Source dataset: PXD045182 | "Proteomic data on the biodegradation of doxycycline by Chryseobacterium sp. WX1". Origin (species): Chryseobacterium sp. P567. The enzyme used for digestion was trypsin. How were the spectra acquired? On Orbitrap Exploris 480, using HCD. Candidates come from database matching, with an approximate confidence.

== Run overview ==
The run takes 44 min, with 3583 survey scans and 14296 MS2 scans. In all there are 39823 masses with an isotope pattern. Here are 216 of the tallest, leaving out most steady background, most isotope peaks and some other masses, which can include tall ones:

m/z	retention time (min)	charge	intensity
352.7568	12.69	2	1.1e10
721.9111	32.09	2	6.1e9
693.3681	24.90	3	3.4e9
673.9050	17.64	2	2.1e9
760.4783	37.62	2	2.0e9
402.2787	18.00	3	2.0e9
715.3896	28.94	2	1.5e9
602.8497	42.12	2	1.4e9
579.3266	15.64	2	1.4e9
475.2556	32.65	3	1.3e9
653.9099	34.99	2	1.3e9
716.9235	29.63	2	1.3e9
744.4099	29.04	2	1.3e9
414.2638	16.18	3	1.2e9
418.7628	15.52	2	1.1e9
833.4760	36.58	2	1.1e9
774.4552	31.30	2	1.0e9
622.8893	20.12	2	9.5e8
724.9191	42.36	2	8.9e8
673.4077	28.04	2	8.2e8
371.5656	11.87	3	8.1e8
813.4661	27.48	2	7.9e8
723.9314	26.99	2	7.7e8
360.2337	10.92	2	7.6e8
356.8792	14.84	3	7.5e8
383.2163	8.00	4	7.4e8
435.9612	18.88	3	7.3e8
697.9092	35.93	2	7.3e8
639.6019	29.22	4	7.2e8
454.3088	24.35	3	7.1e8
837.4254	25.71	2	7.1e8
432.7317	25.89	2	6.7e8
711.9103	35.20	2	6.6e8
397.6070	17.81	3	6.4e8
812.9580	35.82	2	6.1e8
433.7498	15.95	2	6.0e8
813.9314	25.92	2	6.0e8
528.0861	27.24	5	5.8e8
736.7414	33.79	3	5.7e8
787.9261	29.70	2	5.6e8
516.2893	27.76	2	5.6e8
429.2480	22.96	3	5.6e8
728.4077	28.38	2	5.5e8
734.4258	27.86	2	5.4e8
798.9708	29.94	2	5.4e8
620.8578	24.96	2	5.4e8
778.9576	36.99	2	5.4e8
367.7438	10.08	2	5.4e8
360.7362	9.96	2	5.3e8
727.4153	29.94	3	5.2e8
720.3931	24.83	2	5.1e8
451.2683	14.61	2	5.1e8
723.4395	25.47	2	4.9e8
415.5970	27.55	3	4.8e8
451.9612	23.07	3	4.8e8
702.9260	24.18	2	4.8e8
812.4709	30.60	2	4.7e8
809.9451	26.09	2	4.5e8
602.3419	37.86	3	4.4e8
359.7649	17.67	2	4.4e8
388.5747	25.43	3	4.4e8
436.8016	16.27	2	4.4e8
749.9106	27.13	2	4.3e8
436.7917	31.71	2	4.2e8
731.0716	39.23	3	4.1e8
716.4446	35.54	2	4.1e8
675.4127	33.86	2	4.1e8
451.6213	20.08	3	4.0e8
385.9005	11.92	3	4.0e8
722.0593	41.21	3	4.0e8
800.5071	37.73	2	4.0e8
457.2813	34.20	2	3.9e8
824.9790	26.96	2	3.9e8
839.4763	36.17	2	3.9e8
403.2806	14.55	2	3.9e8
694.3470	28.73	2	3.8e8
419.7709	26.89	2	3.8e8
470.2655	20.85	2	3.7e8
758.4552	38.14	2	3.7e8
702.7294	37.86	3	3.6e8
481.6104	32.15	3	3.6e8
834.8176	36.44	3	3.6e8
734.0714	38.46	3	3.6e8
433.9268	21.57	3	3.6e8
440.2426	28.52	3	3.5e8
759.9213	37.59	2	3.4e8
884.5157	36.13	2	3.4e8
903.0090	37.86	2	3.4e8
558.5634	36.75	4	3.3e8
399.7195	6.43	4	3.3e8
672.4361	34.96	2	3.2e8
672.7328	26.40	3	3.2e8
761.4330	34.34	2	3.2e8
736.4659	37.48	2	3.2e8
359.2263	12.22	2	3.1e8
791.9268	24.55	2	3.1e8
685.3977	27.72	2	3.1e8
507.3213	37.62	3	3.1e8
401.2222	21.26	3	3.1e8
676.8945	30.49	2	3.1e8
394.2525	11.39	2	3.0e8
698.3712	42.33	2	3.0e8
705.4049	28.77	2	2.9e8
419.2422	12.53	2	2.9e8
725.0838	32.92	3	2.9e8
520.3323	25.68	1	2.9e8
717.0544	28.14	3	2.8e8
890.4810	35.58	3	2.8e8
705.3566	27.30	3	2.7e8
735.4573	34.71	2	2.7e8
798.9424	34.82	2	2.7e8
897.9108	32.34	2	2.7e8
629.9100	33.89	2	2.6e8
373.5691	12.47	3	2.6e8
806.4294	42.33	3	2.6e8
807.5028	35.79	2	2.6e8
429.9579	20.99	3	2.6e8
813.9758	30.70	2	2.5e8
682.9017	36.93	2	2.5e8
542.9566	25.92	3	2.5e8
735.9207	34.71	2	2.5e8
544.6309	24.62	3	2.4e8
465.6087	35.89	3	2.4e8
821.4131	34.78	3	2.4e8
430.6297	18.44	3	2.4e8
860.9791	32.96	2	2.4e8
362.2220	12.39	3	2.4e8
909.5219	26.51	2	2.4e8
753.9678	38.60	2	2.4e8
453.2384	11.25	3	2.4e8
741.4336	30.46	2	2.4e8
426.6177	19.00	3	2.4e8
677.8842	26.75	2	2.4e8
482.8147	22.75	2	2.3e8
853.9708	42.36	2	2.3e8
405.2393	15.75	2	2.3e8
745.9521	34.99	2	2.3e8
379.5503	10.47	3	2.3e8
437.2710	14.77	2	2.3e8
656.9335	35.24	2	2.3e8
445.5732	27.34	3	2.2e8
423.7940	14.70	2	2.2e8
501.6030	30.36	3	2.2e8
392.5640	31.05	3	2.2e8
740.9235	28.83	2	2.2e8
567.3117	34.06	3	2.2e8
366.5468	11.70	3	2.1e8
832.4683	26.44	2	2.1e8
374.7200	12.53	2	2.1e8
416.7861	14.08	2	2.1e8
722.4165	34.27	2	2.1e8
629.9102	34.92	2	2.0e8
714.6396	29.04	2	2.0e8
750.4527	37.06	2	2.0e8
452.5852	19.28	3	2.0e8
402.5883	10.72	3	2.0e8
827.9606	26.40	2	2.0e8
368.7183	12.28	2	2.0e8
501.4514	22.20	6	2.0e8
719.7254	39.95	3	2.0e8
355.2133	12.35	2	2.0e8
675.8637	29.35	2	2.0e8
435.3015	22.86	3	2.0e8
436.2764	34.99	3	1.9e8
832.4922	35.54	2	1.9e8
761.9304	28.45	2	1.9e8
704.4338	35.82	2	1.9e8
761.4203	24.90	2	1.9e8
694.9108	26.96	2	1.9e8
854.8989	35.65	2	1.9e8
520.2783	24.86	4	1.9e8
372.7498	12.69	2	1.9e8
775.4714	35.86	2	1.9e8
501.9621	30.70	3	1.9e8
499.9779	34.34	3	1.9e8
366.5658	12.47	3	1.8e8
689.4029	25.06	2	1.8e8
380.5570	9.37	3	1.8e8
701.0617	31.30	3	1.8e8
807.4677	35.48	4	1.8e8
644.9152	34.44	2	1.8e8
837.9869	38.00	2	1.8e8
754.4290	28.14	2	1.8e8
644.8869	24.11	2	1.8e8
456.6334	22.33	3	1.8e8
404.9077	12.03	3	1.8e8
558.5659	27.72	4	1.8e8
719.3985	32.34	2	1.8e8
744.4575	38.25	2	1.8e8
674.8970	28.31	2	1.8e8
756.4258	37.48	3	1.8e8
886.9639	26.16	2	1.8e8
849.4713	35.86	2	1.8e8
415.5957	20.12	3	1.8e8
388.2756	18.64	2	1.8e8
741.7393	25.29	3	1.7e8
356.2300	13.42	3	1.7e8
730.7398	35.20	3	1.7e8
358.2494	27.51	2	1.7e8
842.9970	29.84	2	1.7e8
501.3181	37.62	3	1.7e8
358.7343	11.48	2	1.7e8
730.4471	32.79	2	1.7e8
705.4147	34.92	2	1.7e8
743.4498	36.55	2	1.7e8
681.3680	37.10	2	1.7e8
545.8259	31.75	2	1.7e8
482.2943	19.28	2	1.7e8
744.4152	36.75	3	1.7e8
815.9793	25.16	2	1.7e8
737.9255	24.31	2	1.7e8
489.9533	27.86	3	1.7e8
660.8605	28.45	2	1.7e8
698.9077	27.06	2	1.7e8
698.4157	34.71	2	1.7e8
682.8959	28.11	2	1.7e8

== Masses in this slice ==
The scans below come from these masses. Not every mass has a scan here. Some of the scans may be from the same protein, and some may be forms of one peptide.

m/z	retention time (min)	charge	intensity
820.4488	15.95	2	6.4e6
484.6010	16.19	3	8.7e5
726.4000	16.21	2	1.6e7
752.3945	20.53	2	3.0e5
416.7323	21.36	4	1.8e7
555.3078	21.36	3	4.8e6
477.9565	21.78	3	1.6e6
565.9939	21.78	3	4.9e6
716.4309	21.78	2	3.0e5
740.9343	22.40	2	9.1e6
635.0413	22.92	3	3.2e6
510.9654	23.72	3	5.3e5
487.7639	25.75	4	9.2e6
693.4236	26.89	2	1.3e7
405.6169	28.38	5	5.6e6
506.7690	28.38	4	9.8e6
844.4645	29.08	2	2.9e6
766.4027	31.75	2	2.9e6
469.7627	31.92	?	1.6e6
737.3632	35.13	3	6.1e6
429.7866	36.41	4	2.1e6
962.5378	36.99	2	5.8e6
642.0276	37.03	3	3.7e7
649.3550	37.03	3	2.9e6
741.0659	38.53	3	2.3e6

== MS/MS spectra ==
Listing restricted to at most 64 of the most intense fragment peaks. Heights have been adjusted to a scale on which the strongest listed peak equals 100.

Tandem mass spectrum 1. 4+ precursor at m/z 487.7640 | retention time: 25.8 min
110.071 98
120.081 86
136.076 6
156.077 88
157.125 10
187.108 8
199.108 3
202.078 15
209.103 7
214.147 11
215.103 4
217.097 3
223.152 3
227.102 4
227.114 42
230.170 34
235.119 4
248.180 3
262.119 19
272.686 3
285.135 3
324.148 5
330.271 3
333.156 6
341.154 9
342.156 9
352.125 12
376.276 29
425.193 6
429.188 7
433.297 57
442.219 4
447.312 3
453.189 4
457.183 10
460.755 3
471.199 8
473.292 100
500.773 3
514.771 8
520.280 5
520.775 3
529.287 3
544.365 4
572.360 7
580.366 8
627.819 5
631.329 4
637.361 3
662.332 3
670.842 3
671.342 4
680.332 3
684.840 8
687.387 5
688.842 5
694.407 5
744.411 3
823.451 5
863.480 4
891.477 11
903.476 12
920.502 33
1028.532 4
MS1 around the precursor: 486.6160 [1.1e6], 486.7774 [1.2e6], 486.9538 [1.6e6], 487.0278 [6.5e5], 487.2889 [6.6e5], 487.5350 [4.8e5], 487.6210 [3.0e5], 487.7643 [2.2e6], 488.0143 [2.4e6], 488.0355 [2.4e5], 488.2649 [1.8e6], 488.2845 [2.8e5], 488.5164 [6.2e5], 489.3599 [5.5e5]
Peptide: K(tmt)DVDGFHPENFGK(tmt)
Certainty: 95%
Other contenders: none found
Explained peaks: 110.071 is imm H | 120.081 is imm F | 187.108 is int DV-CO | 199.108 is int PE-CO | 215.103 is int DV | 227.102 is int PE | 230.170 is cleaved tag | 235.119 is int HP | 262.119 is int NF | 285.135 is int FH | 330.271 is a1 | 342.156 is int GFH | 376.276 is y1 | 433.297 is y2 | 457.183 is int DGFH | 460.755 is y6 2+ | 473.292 is b2 | 514.771 is b7 2+ | 520.280 is y7-H2O 2+ | 520.775 is y7-NH3 2+ | 529.287 is y7 2+ | 544.365 is a3 | 572.360 is b3 | 580.366 is y3 | 627.819 is b9 2+ | 631.329 is y9 2+ | 680.332 is y10-NH3 2+ | 684.840 is b10 2+ | 687.387 is b4 | 688.842 is y10 2+ | 694.407 is y4 | 744.411 is b5 | 823.451 is y5 | 863.480 is a6 | 891.477 is b6 | 903.476 is y6-NH3 | 920.502 is y6 | 1028.532 is b7

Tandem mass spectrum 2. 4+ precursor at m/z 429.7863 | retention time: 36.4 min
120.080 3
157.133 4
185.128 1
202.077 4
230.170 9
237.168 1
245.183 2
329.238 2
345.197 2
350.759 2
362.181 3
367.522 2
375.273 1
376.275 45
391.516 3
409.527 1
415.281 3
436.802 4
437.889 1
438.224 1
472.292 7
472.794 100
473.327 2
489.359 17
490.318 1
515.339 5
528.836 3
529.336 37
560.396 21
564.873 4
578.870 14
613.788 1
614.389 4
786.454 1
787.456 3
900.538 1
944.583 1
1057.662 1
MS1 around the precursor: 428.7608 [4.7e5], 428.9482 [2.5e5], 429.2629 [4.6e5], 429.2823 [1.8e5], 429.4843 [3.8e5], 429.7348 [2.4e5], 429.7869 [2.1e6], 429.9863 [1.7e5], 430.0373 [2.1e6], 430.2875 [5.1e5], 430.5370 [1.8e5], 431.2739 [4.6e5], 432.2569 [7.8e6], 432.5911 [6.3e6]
Peptide: (tmt)-K(tmt)IEDLVALK(tmt)
Certainty: 98%
Other contenders: none found
Explained peaks: 157.133 is int AL-CO | 185.128 is int AL | 230.170 is cleaved tag | 245.183 is y2 2+ | 350.759 is b2 2+ | 376.275 is y1 | 415.281 is b3 2+ | 472.794 is b4 2+ | 489.359 is y2 | 529.336 is b5 2+ | 560.396 is y3 | 578.870 is b6 2+ | 614.389 is b7 2+ | 944.583 is b4 | 1057.662 is b5

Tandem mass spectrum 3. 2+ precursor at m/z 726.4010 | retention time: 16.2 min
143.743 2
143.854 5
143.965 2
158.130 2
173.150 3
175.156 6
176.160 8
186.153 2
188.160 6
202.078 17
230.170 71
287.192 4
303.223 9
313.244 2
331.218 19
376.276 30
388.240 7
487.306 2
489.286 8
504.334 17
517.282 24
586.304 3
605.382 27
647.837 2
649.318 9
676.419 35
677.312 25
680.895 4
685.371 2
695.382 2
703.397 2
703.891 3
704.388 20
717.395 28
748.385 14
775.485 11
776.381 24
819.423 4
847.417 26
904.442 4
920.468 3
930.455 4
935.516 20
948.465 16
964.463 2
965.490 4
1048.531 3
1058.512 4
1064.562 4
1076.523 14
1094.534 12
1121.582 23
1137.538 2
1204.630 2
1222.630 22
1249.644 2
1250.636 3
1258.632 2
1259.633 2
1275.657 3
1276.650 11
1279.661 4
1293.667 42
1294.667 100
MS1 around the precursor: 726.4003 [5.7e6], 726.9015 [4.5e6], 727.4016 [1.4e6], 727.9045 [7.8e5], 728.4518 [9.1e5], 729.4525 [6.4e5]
Peptide: (tmt)-TGEC(cam)VATQK(tmt)
Certainty: 99%
Other contenders: none found
Explained peaks: 230.170 is cleaved tag | 303.223 is a1 | 331.218 is b1 | 376.276 is y1 | 388.240 is b2 | 487.306 is y2-NH3 | 489.286 is a3 | 504.334 is y2 | 517.282 is b3 | 605.382 is y3 | 649.318 is a4 | 676.419 is y4 | 677.312 is b4 | 717.395 is precursor-H2O 2+ | 748.385 is a5 | 775.485 is y5 | 776.381 is b5 | 819.423 is a6 | 847.417 is b6 | 920.468 is a7 | 930.455 is b7-H2O | 935.516 is y6 | 948.465 is b7 | 1048.531 is a8 | 1058.512 is b8-H2O | 1064.562 is y7 | 1076.523 is b8 | 1121.582 is y8

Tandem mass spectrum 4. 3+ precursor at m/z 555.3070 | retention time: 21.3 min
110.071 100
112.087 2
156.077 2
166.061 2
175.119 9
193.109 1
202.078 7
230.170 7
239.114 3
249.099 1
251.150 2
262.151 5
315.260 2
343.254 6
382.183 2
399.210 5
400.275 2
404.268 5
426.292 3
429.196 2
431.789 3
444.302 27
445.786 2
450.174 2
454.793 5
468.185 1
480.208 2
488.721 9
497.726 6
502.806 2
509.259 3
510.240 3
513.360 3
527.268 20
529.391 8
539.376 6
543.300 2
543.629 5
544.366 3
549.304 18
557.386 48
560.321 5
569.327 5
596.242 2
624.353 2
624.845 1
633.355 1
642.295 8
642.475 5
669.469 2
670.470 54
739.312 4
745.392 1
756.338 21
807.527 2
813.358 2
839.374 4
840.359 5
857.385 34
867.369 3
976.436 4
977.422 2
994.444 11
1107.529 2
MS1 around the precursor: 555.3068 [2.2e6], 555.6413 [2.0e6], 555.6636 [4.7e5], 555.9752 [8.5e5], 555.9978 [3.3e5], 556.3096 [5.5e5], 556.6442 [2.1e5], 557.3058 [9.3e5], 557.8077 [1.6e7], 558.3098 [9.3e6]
Peptide: (tmt)-LTILHTNDQHSR
Certainty: 99%
Other contenders: none found
Explained peaks: 110.071 is imm H | 112.087 is imm R-NH3 | 175.119 is y1 | 230.170 is cleaved tag | 239.114 is int HT | 251.150 is int LH | 262.151 is y2 | 315.260 is a1 | 343.254 is b1 | 382.183 is y3-NH3 | 399.210 is y3 | 404.268 is b5 2+ | 426.292 is b2-H2O | 429.196 is y7 2+ | 444.302 is b2 | 445.786 is b6-H2O 2+ | 454.793 is b6 2+ | 468.185 is int HTND | 488.721 is y8-H2O 2+ | 497.726 is y8 2+ | 502.806 is b7-H2O 2+ | 509.259 is y4-H2O | 510.240 is y4-NH3 | 527.268 is y4 | 529.391 is a3 | 539.376 is b3-H2O | 549.304 is precursor-H2O 3+ | 557.386 is b3 | 560.321 is b8-H2O 2+ | 569.327 is b8 2+ | 624.353 is b9-H2O 2+ | 624.845 is b9-NH3 2+ | 633.355 is b9 2+ | 642.295 is y5 | 642.475 is a4 | 670.470 is b4 | 739.312 is y6-NH3 | 756.338 is y6 | 807.527 is b5 | 839.374 is y7-H2O | 840.359 is y7-NH3 | 857.385 is y7 | 976.436 is y8-H2O | 977.422 is y8-NH3 | 994.444 is y8 | 1107.529 is y9

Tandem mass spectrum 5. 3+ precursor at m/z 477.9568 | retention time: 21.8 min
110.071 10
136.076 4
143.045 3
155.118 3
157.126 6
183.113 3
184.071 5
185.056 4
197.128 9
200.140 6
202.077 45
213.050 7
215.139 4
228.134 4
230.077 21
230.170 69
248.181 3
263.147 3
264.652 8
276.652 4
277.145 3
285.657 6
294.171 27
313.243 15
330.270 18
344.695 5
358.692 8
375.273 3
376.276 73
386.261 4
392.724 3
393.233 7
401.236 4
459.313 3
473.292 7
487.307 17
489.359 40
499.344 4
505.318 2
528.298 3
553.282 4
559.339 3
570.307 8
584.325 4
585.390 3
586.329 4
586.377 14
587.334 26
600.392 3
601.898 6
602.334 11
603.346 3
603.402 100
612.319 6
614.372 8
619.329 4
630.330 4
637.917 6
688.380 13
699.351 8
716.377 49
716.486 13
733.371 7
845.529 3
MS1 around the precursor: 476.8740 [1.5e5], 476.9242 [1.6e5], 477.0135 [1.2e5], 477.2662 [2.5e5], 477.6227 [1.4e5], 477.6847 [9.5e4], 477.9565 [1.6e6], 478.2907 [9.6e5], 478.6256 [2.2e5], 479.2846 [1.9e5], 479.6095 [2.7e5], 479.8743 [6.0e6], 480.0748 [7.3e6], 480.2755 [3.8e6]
Peptide: NDK(tmt)EINLK(tmt)
Certainty: 99%
Other contenders: none found
Explained peaks: 200.140 is int IN-CO | 213.050 is b2-NH3 | 228.134 is int IN | 230.077 is b2 | 230.170 is cleaved tag | 285.657 is b3-NH3 2+ | 294.171 is b3 2+ | 358.692 is b4 2+ | 376.276 is y1 | 459.313 is int K(tmt)E-CO | 473.292 is int DK(tmt) | 487.307 is int K(tmt)E | 489.359 is y2 | 559.339 is a3 | 570.307 is b3-NH3 | 584.325 is int DK(tmt)E-H2O | 585.390 is y3-H2O | 586.377 is y3-NH3 | 587.334 is b3 | 600.392 is int K(tmt)EI | 601.898 is y6 2+ | 602.334 is int DK(tmt)E | 603.402 is y3 | 688.380 is a4 | 699.351 is b4-NH3 | 716.377 is b4 | 716.486 is y4 | 845.529 is y5

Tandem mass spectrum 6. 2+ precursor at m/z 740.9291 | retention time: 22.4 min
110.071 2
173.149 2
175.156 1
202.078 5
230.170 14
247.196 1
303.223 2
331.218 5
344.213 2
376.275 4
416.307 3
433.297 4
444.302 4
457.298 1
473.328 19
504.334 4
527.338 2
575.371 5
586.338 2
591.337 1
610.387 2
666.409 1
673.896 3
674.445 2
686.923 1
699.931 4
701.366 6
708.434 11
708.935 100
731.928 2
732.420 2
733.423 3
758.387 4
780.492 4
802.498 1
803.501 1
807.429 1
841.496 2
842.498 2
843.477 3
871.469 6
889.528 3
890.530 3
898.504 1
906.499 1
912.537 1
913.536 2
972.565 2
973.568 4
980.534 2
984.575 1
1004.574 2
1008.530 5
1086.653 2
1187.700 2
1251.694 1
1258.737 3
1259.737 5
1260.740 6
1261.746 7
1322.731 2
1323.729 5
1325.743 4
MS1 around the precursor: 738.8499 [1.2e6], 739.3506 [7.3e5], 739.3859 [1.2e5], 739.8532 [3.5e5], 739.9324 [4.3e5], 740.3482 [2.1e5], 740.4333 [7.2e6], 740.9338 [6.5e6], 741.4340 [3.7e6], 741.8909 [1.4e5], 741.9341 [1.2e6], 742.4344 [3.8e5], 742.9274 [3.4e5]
Peptide: (tmt)-NLEDGIHPK(tmt)
Certainty: 99%
Other contenders: none found
Explained peaks: 110.071 is imm H | 230.170 is cleaved tag | 344.213 is b1 | 376.275 is y1 | 457.298 is b2 | 473.328 is y2 | 586.338 is b3 | 610.387 is y3 | 701.366 is b4 | 731.928 is precursor-H2O 2+ | 732.420 is precursor-NH3 2+ | 758.387 is b5 | 780.492 is y5 | 843.477 is a6 | 871.469 is b6 | 980.534 is a7 | 1008.530 is b7

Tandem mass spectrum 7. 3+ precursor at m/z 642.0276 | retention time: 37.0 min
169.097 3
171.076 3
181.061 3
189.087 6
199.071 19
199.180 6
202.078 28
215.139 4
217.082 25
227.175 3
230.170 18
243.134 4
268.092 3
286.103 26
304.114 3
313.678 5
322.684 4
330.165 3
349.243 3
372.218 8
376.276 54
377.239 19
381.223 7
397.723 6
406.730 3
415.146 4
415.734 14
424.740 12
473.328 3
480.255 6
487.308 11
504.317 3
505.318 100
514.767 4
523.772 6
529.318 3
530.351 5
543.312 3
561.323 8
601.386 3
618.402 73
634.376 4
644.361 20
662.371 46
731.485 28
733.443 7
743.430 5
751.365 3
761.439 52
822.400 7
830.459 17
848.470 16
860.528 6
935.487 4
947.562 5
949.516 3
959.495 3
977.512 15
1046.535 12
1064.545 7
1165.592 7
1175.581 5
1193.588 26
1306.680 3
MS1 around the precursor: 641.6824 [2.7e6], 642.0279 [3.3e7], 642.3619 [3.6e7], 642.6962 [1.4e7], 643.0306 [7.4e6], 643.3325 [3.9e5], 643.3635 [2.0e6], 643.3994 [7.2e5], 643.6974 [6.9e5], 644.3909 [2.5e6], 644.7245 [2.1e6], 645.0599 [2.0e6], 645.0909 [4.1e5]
Peptide: (tmt)-FPSTVSESELLEK(tmt)
Certainty: 99%
Other contenders: none found
Explained peaks: 171.076 is int ST-H2O | 189.087 is int ST | 199.071 is int SE-H2O | 199.180 is int LL-CO | 215.139 is int EL-CO | 217.082 is int SE | 227.175 is int LL | 230.170 is cleaved tag | 243.134 is int EL | 286.103 is int SES-H2O | 304.114 is int SES | 330.165 is int SEL | 349.243 is a1 | 376.276 is y1 | 377.239 is b1 | 487.308 is y2-H2O | 505.318 is y2 | 543.312 is b3-H2O | 561.323 is b3 | 618.402 is y3 | 634.376 is a4 | 644.361 is b4-H2O | 662.371 is b4 | 731.485 is y4 | 733.443 is a5 | 743.430 is b5-H2O | 761.439 is b5 | 830.459 is b6-H2O | 848.470 is b6 | 860.528 is y5 | 947.562 is y6 | 949.516 is a7 | 959.495 is b7-H2O | 977.512 is b7 | 1046.535 is b8-H2O | 1064.545 is b8 | 1165.592 is a9 | 1175.581 is b9-H2O | 1193.588 is b9 | 1306.680 is b10

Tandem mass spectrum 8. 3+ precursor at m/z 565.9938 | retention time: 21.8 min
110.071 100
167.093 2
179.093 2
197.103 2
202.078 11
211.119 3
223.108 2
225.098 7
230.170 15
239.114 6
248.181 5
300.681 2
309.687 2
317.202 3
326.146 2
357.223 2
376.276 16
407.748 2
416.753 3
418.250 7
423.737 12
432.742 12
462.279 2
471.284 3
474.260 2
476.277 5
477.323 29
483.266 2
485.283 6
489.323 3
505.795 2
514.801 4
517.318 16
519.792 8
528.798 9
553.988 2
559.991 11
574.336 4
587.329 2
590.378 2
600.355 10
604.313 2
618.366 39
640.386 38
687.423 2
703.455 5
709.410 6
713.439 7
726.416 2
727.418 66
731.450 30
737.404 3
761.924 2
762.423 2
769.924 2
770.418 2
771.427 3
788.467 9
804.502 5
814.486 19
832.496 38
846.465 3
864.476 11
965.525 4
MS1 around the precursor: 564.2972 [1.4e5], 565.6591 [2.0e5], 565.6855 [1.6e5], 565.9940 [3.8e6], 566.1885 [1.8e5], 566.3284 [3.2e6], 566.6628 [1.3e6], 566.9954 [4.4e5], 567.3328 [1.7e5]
Peptide: (tmt)-STVTLTHSYTK(tmt)
Certainty: 99%
Other contenders: none found
Explained peaks: 110.071 is imm H | 197.103 is int HS-CO | 211.119 is int TH-CO | 225.098 is int HS | 230.170 is cleaved tag | 239.114 is int TH | 317.202 is b1 | 326.146 is int THS | 376.276 is y1 | 418.250 is b2 | 423.737 is y5-H2O 2+ | 432.742 is y5 2+ | 474.260 is y6-H2O 2+ | 476.277 is b7-H2O 2+ | 477.323 is y2 | 483.266 is y6 2+ | 485.283 is b7 2+ | 489.323 is a3 | 517.318 is b3 | 519.792 is b8-H2O 2+ | 528.798 is b8 2+ | 559.991 is precursor-H2O 3+ | 600.355 is b4-H2O | 618.366 is b4 | 640.386 is y3 | 703.455 is a5 | 709.410 is y4-H2O | 713.439 is b5-H2O | 727.418 is y4 | 731.450 is b5 | 804.502 is a6 | 814.486 is b6-H2O | 832.496 is b6 | 846.465 is y5-H2O | 864.476 is y5 | 965.525 is y6

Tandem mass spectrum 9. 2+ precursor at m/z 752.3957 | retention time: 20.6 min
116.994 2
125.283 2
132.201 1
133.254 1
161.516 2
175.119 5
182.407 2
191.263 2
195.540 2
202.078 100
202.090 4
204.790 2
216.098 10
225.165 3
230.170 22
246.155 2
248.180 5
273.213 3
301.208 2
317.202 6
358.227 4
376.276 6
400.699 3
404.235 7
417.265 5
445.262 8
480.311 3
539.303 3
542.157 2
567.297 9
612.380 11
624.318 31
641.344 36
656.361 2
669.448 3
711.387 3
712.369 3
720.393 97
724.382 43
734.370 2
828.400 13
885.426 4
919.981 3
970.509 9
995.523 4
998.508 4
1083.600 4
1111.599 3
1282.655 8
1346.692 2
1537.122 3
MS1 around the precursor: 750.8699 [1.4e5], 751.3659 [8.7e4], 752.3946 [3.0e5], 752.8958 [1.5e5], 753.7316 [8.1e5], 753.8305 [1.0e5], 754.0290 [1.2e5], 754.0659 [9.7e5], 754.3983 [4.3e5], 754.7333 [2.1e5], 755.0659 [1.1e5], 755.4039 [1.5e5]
Peptide: (tmt)-AGSPNGDGIIM(ox)AR
Certainty: 90%
Other contenders: none found
Explained peaks: 175.119 is y1 | 230.170 is cleaved tag | 246.155 is y2 | 273.213 is a1 | 301.208 is b1 | 358.227 is b2 | 417.265 is a3 | 445.262 is b3 | 612.380 is y6-CH4SO | 656.361 is b5 | 720.393 is precursor-CH4SO 2+ | 828.400 is b7 | 885.426 is b8 | 970.509 is a9 | 995.523 is y10-CH4SO | 998.508 is b9 | 1083.600 is a10 | 1111.599 is b10

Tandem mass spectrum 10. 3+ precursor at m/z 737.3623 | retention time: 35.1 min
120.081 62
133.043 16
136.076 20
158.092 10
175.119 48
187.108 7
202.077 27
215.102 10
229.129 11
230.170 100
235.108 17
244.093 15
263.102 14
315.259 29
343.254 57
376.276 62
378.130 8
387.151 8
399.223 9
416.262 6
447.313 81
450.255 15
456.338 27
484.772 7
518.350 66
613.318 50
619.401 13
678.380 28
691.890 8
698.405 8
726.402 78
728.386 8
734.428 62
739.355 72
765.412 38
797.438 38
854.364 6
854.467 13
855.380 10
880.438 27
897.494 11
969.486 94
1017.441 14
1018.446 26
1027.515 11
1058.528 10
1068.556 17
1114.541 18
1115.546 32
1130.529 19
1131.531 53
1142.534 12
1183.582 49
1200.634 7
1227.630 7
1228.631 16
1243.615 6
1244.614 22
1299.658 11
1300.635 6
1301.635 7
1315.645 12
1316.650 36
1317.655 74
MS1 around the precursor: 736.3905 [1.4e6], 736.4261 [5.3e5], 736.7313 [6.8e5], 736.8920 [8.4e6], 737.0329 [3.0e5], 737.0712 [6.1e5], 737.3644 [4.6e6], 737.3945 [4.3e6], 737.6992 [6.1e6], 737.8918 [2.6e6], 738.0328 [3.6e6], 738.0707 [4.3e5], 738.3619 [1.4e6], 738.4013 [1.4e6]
Peptide: (tmt)-GYYLAGDVDFDSC(cam)AAK(tmt)
Certainty: 99%
Other contenders: none found
Explained peaks: 120.081 is imm F | 133.043 is imm C(cam) | 136.076 is imm Y | 187.108 is int DV-CO | 215.102 is int DV | 230.170 is cleaved tag | 235.108 is int DF-CO | 244.093 is int AGD | 263.102 is int DF | 376.276 is y1 | 378.130 is int DFD | 387.151 is int GDVD | 447.313 is y2 | 450.255 is b2 | 518.350 is y3 | 613.318 is b3 | 678.380 is y4 | 698.405 is a4 | 726.402 is b4 | 765.412 is y5 | 797.438 is b5 | 854.467 is b6 | 880.438 is y6 | 969.486 is b7 | 1027.515 is y7 | 1068.556 is b8 | 1142.534 is y8 | 1183.582 is b9

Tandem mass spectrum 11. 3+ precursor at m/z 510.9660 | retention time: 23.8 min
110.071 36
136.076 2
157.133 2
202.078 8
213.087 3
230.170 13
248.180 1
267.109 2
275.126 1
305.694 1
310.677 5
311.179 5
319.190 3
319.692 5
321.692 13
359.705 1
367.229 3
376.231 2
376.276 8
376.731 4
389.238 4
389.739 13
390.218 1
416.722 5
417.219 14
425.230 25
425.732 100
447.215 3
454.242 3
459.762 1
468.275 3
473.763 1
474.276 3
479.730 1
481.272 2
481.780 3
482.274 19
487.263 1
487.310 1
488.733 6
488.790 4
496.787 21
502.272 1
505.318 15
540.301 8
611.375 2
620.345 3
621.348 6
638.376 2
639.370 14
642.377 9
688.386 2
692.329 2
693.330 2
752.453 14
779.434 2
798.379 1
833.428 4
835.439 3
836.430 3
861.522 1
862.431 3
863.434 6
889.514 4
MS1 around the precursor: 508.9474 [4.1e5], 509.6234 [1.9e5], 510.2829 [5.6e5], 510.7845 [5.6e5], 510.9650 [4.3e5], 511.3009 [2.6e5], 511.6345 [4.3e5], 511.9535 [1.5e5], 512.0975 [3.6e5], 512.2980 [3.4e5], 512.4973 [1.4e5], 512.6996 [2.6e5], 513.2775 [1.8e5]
Peptide: (tmt)-FYVLHHEK(tmt)
Certainty: 99%
Other contenders: none found
Explained peaks: 110.071 is imm H | 136.076 is imm Y | 230.170 is cleaved tag | 321.692 is y3 2+ | 376.276 is y1 | 390.218 is y4 2+ | 487.310 is y2-H2O | 505.318 is y2 | 540.301 is b2 | 611.375 is a3 | 639.370 is b3 | 642.377 is y3 | 752.453 is b4 | 779.434 is y4 | 861.522 is a5 | 889.514 is b5

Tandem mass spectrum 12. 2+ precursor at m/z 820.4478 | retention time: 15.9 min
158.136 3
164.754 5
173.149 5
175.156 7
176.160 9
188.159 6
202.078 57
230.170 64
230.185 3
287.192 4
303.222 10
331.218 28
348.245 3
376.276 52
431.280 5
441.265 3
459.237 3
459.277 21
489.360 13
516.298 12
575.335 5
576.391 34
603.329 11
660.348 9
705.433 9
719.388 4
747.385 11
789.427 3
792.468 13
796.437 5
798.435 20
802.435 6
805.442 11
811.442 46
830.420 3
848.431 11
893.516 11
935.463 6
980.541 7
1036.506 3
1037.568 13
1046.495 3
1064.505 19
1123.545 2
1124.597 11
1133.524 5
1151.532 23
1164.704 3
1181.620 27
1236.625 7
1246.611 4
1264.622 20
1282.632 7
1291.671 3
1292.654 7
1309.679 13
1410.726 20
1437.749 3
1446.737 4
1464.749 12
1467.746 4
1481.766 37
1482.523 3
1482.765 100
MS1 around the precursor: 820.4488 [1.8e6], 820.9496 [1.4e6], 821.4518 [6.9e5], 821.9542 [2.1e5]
Peptide: (tmt)-TQGSGSTSESIK(tmt)
Certainty: 99%
Other contenders: none found
Explained peaks: 230.170 is cleaved tag | 303.222 is a1 | 331.218 is b1 | 376.276 is y1 | 431.280 is a2 | 441.265 is b2-H2O | 459.277 is b2 | 489.360 is y2 | 516.298 is b3 | 575.335 is a4 | 576.391 is y3 | 603.329 is b4 | 660.348 is b5 | 705.433 is y4 | 719.388 is a6 | 747.385 is b6 | 792.468 is y5 | 811.442 is precursor-H2O 2+ | 830.420 is b7-H2O | 848.431 is b7 | 893.516 is y6 | 935.463 is b8 | 980.541 is y7 | 1036.506 is a9 | 1037.568 is y8 | 1046.495 is b9-H2O | 1064.505 is b9 | 1123.545 is a10 | 1124.597 is y9 | 1133.524 is b10-H2O | 1151.532 is b10 | 1181.620 is y10 | 1236.625 is a11 | 1246.611 is b11-H2O | 1264.622 is b11 | 1291.671 is y11-H2O | 1292.654 is y11-NH3 | 1309.679 is y11

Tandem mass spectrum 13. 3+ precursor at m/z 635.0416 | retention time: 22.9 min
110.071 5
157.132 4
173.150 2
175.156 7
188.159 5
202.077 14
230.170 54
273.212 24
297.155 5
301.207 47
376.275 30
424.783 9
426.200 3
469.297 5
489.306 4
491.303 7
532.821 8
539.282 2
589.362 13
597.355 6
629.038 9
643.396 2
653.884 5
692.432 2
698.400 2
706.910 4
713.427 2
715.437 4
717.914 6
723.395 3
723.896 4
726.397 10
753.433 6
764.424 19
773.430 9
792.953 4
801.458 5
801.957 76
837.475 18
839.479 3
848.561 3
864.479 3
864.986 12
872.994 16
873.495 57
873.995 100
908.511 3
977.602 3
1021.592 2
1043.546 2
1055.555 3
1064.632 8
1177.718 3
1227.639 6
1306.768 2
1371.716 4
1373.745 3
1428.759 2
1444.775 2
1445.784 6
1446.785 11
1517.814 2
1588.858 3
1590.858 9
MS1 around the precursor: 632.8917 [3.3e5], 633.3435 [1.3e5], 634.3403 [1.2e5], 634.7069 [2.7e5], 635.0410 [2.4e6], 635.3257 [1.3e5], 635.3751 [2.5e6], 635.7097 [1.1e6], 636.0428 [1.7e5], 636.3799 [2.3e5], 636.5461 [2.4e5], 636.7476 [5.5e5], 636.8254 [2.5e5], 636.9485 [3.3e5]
Peptide: (tmt)-APAQELSEK(tmt)DK(tmt)
Certainty: 99%
Other contenders: none found
Explained peaks: 230.170 is cleaved tag | 273.212 is a1 | 297.155 is int PAQ | 301.207 is b1 | 376.275 is y1 | 424.783 is y3 2+ | 426.200 is int PAQE | 469.297 is b3 | 489.306 is y4 2+ | 491.303 is y2 | 532.821 is y5 2+ | 539.282 is int PAQEL | 589.362 is y6 2+ | 597.355 is b4 | 629.038 is precursor-H2O 3+ | 653.884 is y7 2+ | 698.400 is b9-NH3 2+ | 706.910 is b9 2+ | 717.914 is y8 2+ | 726.397 is b5 | 753.433 is y9 2+ | 764.424 is b10 2+ | 792.953 is y10-H2O 2+ | 801.957 is y10 2+ | 839.479 is b6 | 848.561 is y3 | 908.511 is b7-H2O | 977.602 is y4 | 1055.555 is b8 | 1064.632 is y5 | 1177.718 is y6 | 1306.768 is y7

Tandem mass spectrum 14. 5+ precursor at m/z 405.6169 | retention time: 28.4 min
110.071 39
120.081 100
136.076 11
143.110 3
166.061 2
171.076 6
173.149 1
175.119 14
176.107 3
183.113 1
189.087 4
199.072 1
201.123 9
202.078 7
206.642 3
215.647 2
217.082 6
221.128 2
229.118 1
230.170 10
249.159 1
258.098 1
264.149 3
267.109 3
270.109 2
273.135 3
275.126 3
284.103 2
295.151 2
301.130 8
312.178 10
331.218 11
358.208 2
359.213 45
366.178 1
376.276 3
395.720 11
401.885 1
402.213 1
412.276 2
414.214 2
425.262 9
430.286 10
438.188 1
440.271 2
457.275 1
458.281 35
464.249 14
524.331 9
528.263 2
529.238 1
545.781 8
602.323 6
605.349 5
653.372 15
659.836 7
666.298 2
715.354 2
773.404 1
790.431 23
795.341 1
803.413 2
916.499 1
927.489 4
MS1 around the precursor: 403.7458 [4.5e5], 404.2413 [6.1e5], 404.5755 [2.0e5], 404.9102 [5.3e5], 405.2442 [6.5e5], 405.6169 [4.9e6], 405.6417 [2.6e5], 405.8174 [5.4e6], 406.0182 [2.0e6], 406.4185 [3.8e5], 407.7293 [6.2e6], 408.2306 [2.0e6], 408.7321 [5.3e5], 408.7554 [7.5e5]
Peptide: (tmt)-EVFTDLYHHEVIHR
Certainty: 99%
Other contenders: none found
Explained peaks: 110.071 is imm H | 120.081 is imm F | 136.076 is imm Y | 175.119 is y1 | 189.087 is int TD-CO | 199.072 is int TD-H2O | 201.123 is int DL-CO | 217.082 is int TD | 229.118 is int DL | 230.170 is cleaved tag | 264.149 is y6 3+ | 267.109 is int HE | 273.135 is int YH-CO | 275.126 is int HH | 295.151 is y2-NH3 | 301.130 is int YH | 312.178 is y2 | 331.218 is a1 | 359.213 is b1 | 366.178 is int HEV | 395.720 is y6 2+ | 401.885 is y9 3+ | 402.213 is precursor-NH3 5+ | 414.214 is int LYH | 425.262 is y3 | 430.286 is a2 | 438.188 is int YHH | 440.271 is b2-H2O | 458.281 is b2 | 464.249 is y7 2+ | 524.331 is y4 | 529.238 is int DLYH | 545.781 is y8 2+ | 602.323 is y9 2+ | 605.349 is b3 | 653.372 is y5 | 659.836 is y10 2+ | 773.404 is y6-NH3 | 790.431 is y6 | 803.413 is b5-H2O | 916.499 is b6-H2O | 927.489 is y7

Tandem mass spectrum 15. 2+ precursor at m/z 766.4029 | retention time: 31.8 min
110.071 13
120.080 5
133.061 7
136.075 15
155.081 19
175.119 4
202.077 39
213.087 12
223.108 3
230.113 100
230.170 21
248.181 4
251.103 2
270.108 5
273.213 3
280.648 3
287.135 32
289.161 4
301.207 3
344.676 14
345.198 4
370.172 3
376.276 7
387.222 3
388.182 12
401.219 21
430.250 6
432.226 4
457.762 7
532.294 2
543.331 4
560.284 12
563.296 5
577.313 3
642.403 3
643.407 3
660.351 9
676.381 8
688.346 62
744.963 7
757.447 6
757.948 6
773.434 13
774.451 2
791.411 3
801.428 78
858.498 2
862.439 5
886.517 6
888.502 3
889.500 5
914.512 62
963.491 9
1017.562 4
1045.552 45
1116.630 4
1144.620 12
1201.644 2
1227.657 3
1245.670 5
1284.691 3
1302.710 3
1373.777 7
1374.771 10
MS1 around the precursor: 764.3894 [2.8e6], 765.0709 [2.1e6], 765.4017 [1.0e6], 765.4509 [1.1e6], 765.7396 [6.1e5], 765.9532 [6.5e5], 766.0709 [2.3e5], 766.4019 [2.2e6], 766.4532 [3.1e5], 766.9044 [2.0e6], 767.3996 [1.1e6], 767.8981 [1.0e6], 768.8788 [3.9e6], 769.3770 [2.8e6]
Peptide: (tmt)-DSQQIIMVTGPN
Certainty: 99%
Other contenders: none found
Explained peaks: 133.061 is y1 | 155.081 is int GP | 213.087 is y2-NH3 | 230.113 is y2 | 230.170 is cleaved tag | 270.108 is y3-NH3 | 287.135 is y3 | 345.198 is b1 | 370.172 is y4-H2O | 388.182 is y4 | 432.226 is b2 | 532.294 is a3 | 560.284 is b3 | 660.351 is a4 | 688.346 is b4 | 773.434 is a5 | 801.428 is b5 | 886.517 is a6 | 914.512 is b6 | 1017.562 is a7 | 1045.552 is b7 | 1116.630 is a8 | 1144.620 is b8 | 1227.657 is b9-H2O | 1245.670 is b9

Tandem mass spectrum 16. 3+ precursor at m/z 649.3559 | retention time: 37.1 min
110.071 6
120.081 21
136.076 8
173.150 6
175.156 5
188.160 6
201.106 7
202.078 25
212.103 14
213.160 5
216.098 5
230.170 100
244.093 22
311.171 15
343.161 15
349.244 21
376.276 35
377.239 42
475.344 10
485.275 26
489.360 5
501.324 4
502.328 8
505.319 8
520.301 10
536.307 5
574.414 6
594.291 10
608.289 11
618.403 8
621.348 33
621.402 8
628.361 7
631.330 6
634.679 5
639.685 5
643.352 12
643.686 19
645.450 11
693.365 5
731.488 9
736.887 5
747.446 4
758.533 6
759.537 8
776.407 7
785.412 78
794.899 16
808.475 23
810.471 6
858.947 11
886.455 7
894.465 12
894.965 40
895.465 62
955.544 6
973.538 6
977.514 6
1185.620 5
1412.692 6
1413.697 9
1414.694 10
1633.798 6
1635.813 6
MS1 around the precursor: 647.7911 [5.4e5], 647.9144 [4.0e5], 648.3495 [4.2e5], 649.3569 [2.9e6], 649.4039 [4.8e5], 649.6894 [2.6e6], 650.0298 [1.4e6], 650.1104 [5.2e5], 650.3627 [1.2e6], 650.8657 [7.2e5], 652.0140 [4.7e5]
Against scan 7, the neutral mass is about 21.98 Da heavier. The peaks in common include that scan's b1, b7, y1, y2, y3 and y4.
Peptide: (tmt)-FPSTVSESELLEK(tmt) + a sodium ion in place of a proton (+21.982 Da) (site open)
Certainty: 90%
Other contenders: none found
Explained peaks: 120.081 is imm F | 230.170 is cleaved tag | 349.244 is a1 | 376.276 is y1 | 377.239 is b1 | 485.275 is y6 2+ | 505.319 is y2 | 618.403 is y3 | 643.352 is precursor-H2O 3+ | 643.686 is precursor-NH3 3+ | 693.365 is y10 2+ | 731.488 is y4 | 736.887 is y11 2+ | 776.407 is y12-H2O 2+ | 785.412 is y12 2+ | 977.514 is b7 | 1185.620 is y8

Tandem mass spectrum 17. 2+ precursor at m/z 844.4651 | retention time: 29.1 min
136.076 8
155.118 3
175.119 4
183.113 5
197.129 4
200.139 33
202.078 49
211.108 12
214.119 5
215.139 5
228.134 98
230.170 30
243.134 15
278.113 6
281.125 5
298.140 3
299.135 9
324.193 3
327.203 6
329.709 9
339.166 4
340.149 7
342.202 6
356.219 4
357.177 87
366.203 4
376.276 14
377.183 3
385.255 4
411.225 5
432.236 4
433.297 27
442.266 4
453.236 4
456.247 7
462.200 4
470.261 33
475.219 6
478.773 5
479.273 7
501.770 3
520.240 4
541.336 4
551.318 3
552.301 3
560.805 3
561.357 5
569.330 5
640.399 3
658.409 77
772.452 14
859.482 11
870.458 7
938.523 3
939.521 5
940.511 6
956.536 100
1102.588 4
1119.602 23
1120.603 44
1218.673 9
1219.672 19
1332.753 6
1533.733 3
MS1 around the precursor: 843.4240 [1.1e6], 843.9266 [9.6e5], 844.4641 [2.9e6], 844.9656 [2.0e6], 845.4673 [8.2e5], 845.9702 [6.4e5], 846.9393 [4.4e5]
Peptide: NLEIVYPSNPQGK(tmt)
Certainty: 99%
Other contenders: none found
Explained peaks: 136.076 is imm Y | 200.139 is a2 | 211.108 is b2-NH3 | 215.139 is int LE-CO | 228.134 is b2 | 230.170 is cleaved tag | 243.134 is int LE | 281.125 is int PSN-H2O | 299.135 is int PSN | 324.193 is int EIV-H2O | 339.166 is b3-H2O | 340.149 is b3-NH3 | 342.202 is int EIV | 356.219 is int LEI | 357.177 is b3 | 376.276 is y1 | 433.297 is y2 | 442.266 is a4 | 453.236 is b4-NH3 | 462.200 is int YPSN | 470.261 is b4 | 478.773 is y7 2+ | 541.336 is a5 | 551.318 is b5-H2O | 552.301 is b5-NH3 | 561.357 is y3 | 569.330 is b5 | 640.399 is y4-H2O | 658.409 is y4 | 772.452 is y5 | 859.482 is y6 | 938.523 is y7-H2O | 956.536 is y7 | 1119.602 is y8 | 1218.673 is y9

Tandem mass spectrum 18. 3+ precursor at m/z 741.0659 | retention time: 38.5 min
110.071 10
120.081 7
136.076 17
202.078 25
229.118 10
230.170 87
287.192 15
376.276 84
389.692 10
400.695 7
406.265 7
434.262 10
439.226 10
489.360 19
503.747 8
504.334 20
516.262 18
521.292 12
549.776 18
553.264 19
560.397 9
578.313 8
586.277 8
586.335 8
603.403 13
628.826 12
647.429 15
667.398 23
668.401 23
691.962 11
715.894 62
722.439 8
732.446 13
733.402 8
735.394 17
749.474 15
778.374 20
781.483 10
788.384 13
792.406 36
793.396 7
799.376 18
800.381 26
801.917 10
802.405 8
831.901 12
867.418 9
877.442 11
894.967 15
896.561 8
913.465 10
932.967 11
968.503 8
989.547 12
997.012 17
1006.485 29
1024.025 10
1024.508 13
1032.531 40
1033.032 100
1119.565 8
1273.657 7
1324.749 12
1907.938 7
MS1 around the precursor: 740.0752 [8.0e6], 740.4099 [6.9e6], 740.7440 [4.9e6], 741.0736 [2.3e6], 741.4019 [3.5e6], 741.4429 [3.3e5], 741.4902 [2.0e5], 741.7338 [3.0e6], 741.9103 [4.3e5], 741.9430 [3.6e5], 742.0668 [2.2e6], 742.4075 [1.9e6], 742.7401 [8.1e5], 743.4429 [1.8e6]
Peptide: (tmt)-YC(cam)PQVEILGEAENIK(tmt)
Certainty: 90%
Other contenders: (tmt)-YC(cam)PQVELLGEAENIK(tmt), probability 10%
I/L variants: identical fragment masses.
Explained peaks, assuming the first: 136.076 is imm Y | 230.170 is cleaved tag | 376.276 is y1 | 489.360 is y2 | 553.264 is b2 | 603.403 is y3 | 732.446 is y4 | 735.394 is precursor-NH3 3+ | 778.374 is b4 | 877.442 is b5 | 989.547 is y7 | 1006.485 is b6 | 1119.565 is b7

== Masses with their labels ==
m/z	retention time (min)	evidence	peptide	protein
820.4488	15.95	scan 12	(tmt)-TQGSGSTSESIK(tmt)	mutS
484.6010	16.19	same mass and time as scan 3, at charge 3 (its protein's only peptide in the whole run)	(tmt)-TGEC(cam)VATQK(tmt)	Gliding motility-associated C-terminal domain-containing protein (A0A411DRC3) (rests on one peptide)
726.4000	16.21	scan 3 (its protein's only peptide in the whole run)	(tmt)-TGEC(cam)VATQK(tmt)	Gliding motility-associated C-terminal domain-containing protein (A0A411DRC3) (rests on one peptide)
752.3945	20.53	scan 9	(tmt)-AGSPNGDGIIM(ox)AR	TonB-dependent receptor (A0A411DK81)
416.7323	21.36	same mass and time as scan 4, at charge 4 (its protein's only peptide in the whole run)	(tmt)-LTILHTNDQHSR	Bifunctional metallophosphatase/5'-nucleotidase (A0AAD0Z2K4) (rests on one peptide)
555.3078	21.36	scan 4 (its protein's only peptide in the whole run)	(tmt)-LTILHTNDQHSR	Bifunctional metallophosphatase/5'-nucleotidase (A0AAD0Z2K4) (rests on one peptide)
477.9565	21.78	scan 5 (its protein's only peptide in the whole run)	NDK(tmt)EINLK(tmt)	AAA family ATPase (A0A411DK85) (rests on one peptide)
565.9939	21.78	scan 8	(tmt)-STVTLTHSYTK(tmt)	folD
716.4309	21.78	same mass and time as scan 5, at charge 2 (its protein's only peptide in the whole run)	NDK(tmt)EINLK(tmt)	AAA family ATPase (A0A411DK85) (rests on one peptide)
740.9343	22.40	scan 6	(tmt)-NLEDGIHPK(tmt)	TonB-dependent receptor (A0A411DK81)
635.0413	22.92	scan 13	(tmt)-APAQELSEK(tmt)DK(tmt)	atpB
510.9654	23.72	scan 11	(tmt)-FYVLHHEK(tmt)	atpB
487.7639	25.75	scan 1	K(tmt)DVDGFHPENFGK(tmt)	folD
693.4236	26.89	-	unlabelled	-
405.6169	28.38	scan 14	(tmt)-EVFTDLYHHEVIHR	a variant or close relative of Ferritin-like domain-containing protein (A0A411DL96)
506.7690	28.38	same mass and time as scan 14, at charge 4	(tmt)-EVFTDLYHHEVIHR	a variant or close relative of Ferritin-like domain-containing protein (A0A411DL96)
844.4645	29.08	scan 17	NLEIVYPSNPQGK(tmt)	mutS
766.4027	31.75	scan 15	(tmt)-DSQQIIMVTGPN	mutS
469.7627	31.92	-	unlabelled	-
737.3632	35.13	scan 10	(tmt)-GYYLAGDVDFDSC(cam)AAK(tmt)	folD
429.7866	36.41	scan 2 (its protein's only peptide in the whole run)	(tmt)-K(tmt)IEDLVALK(tmt)	Nucleotidyltransferase domain-containing protein (A0A411DQI8) (rests on one peptide)
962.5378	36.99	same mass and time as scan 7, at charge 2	(tmt)-FPSTVSESELLEK(tmt)	folD
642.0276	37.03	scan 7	(tmt)-FPSTVSESELLEK(tmt)	folD
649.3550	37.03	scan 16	(tmt)-FPSTVSESELLEK(tmt) with a sodium ion in place of a proton (+21.982 Da) (unlocalised)	folD
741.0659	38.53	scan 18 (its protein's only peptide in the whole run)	(tmt)-YC(cam)PQVEILGEAENIK(tmt)	Response regulator transcription factor (A0A411DQW0) (rests on one peptide)

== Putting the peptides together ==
- Scans 1, 7, 8, 10 and 16: 4 peptides of Bifunctional protein FolD (folD, A0A1N7PNH1, Chryseobacterium gambrini). These scans cover residues 69-81, 117-129, 187-197 and 245-260 of its 294 residues.
- Scans 6 and 9: 2 peptides of TonB-dependent receptor (EU348_06015, A0A411DK81, Chryseobacterium indologenes). These scans cover residues 302-310 and 782-794 of its 809 residues.
- Scans 11 and 13: 2 peptides of ATP synthase subunit a (atpB, A0A1Z3W0S4, Chryseobacterium indologenes). These scans cover residues 30-40 and 105-112 of its 365 residues.
- Scans 12, 15 and 17: 3 peptides of DNA mismatch repair protein MutS (mutS, A0A411DS10, Chryseobacterium indologenes). These scans cover residues 271-283, 603-614 and 800-811 of its 863 residues.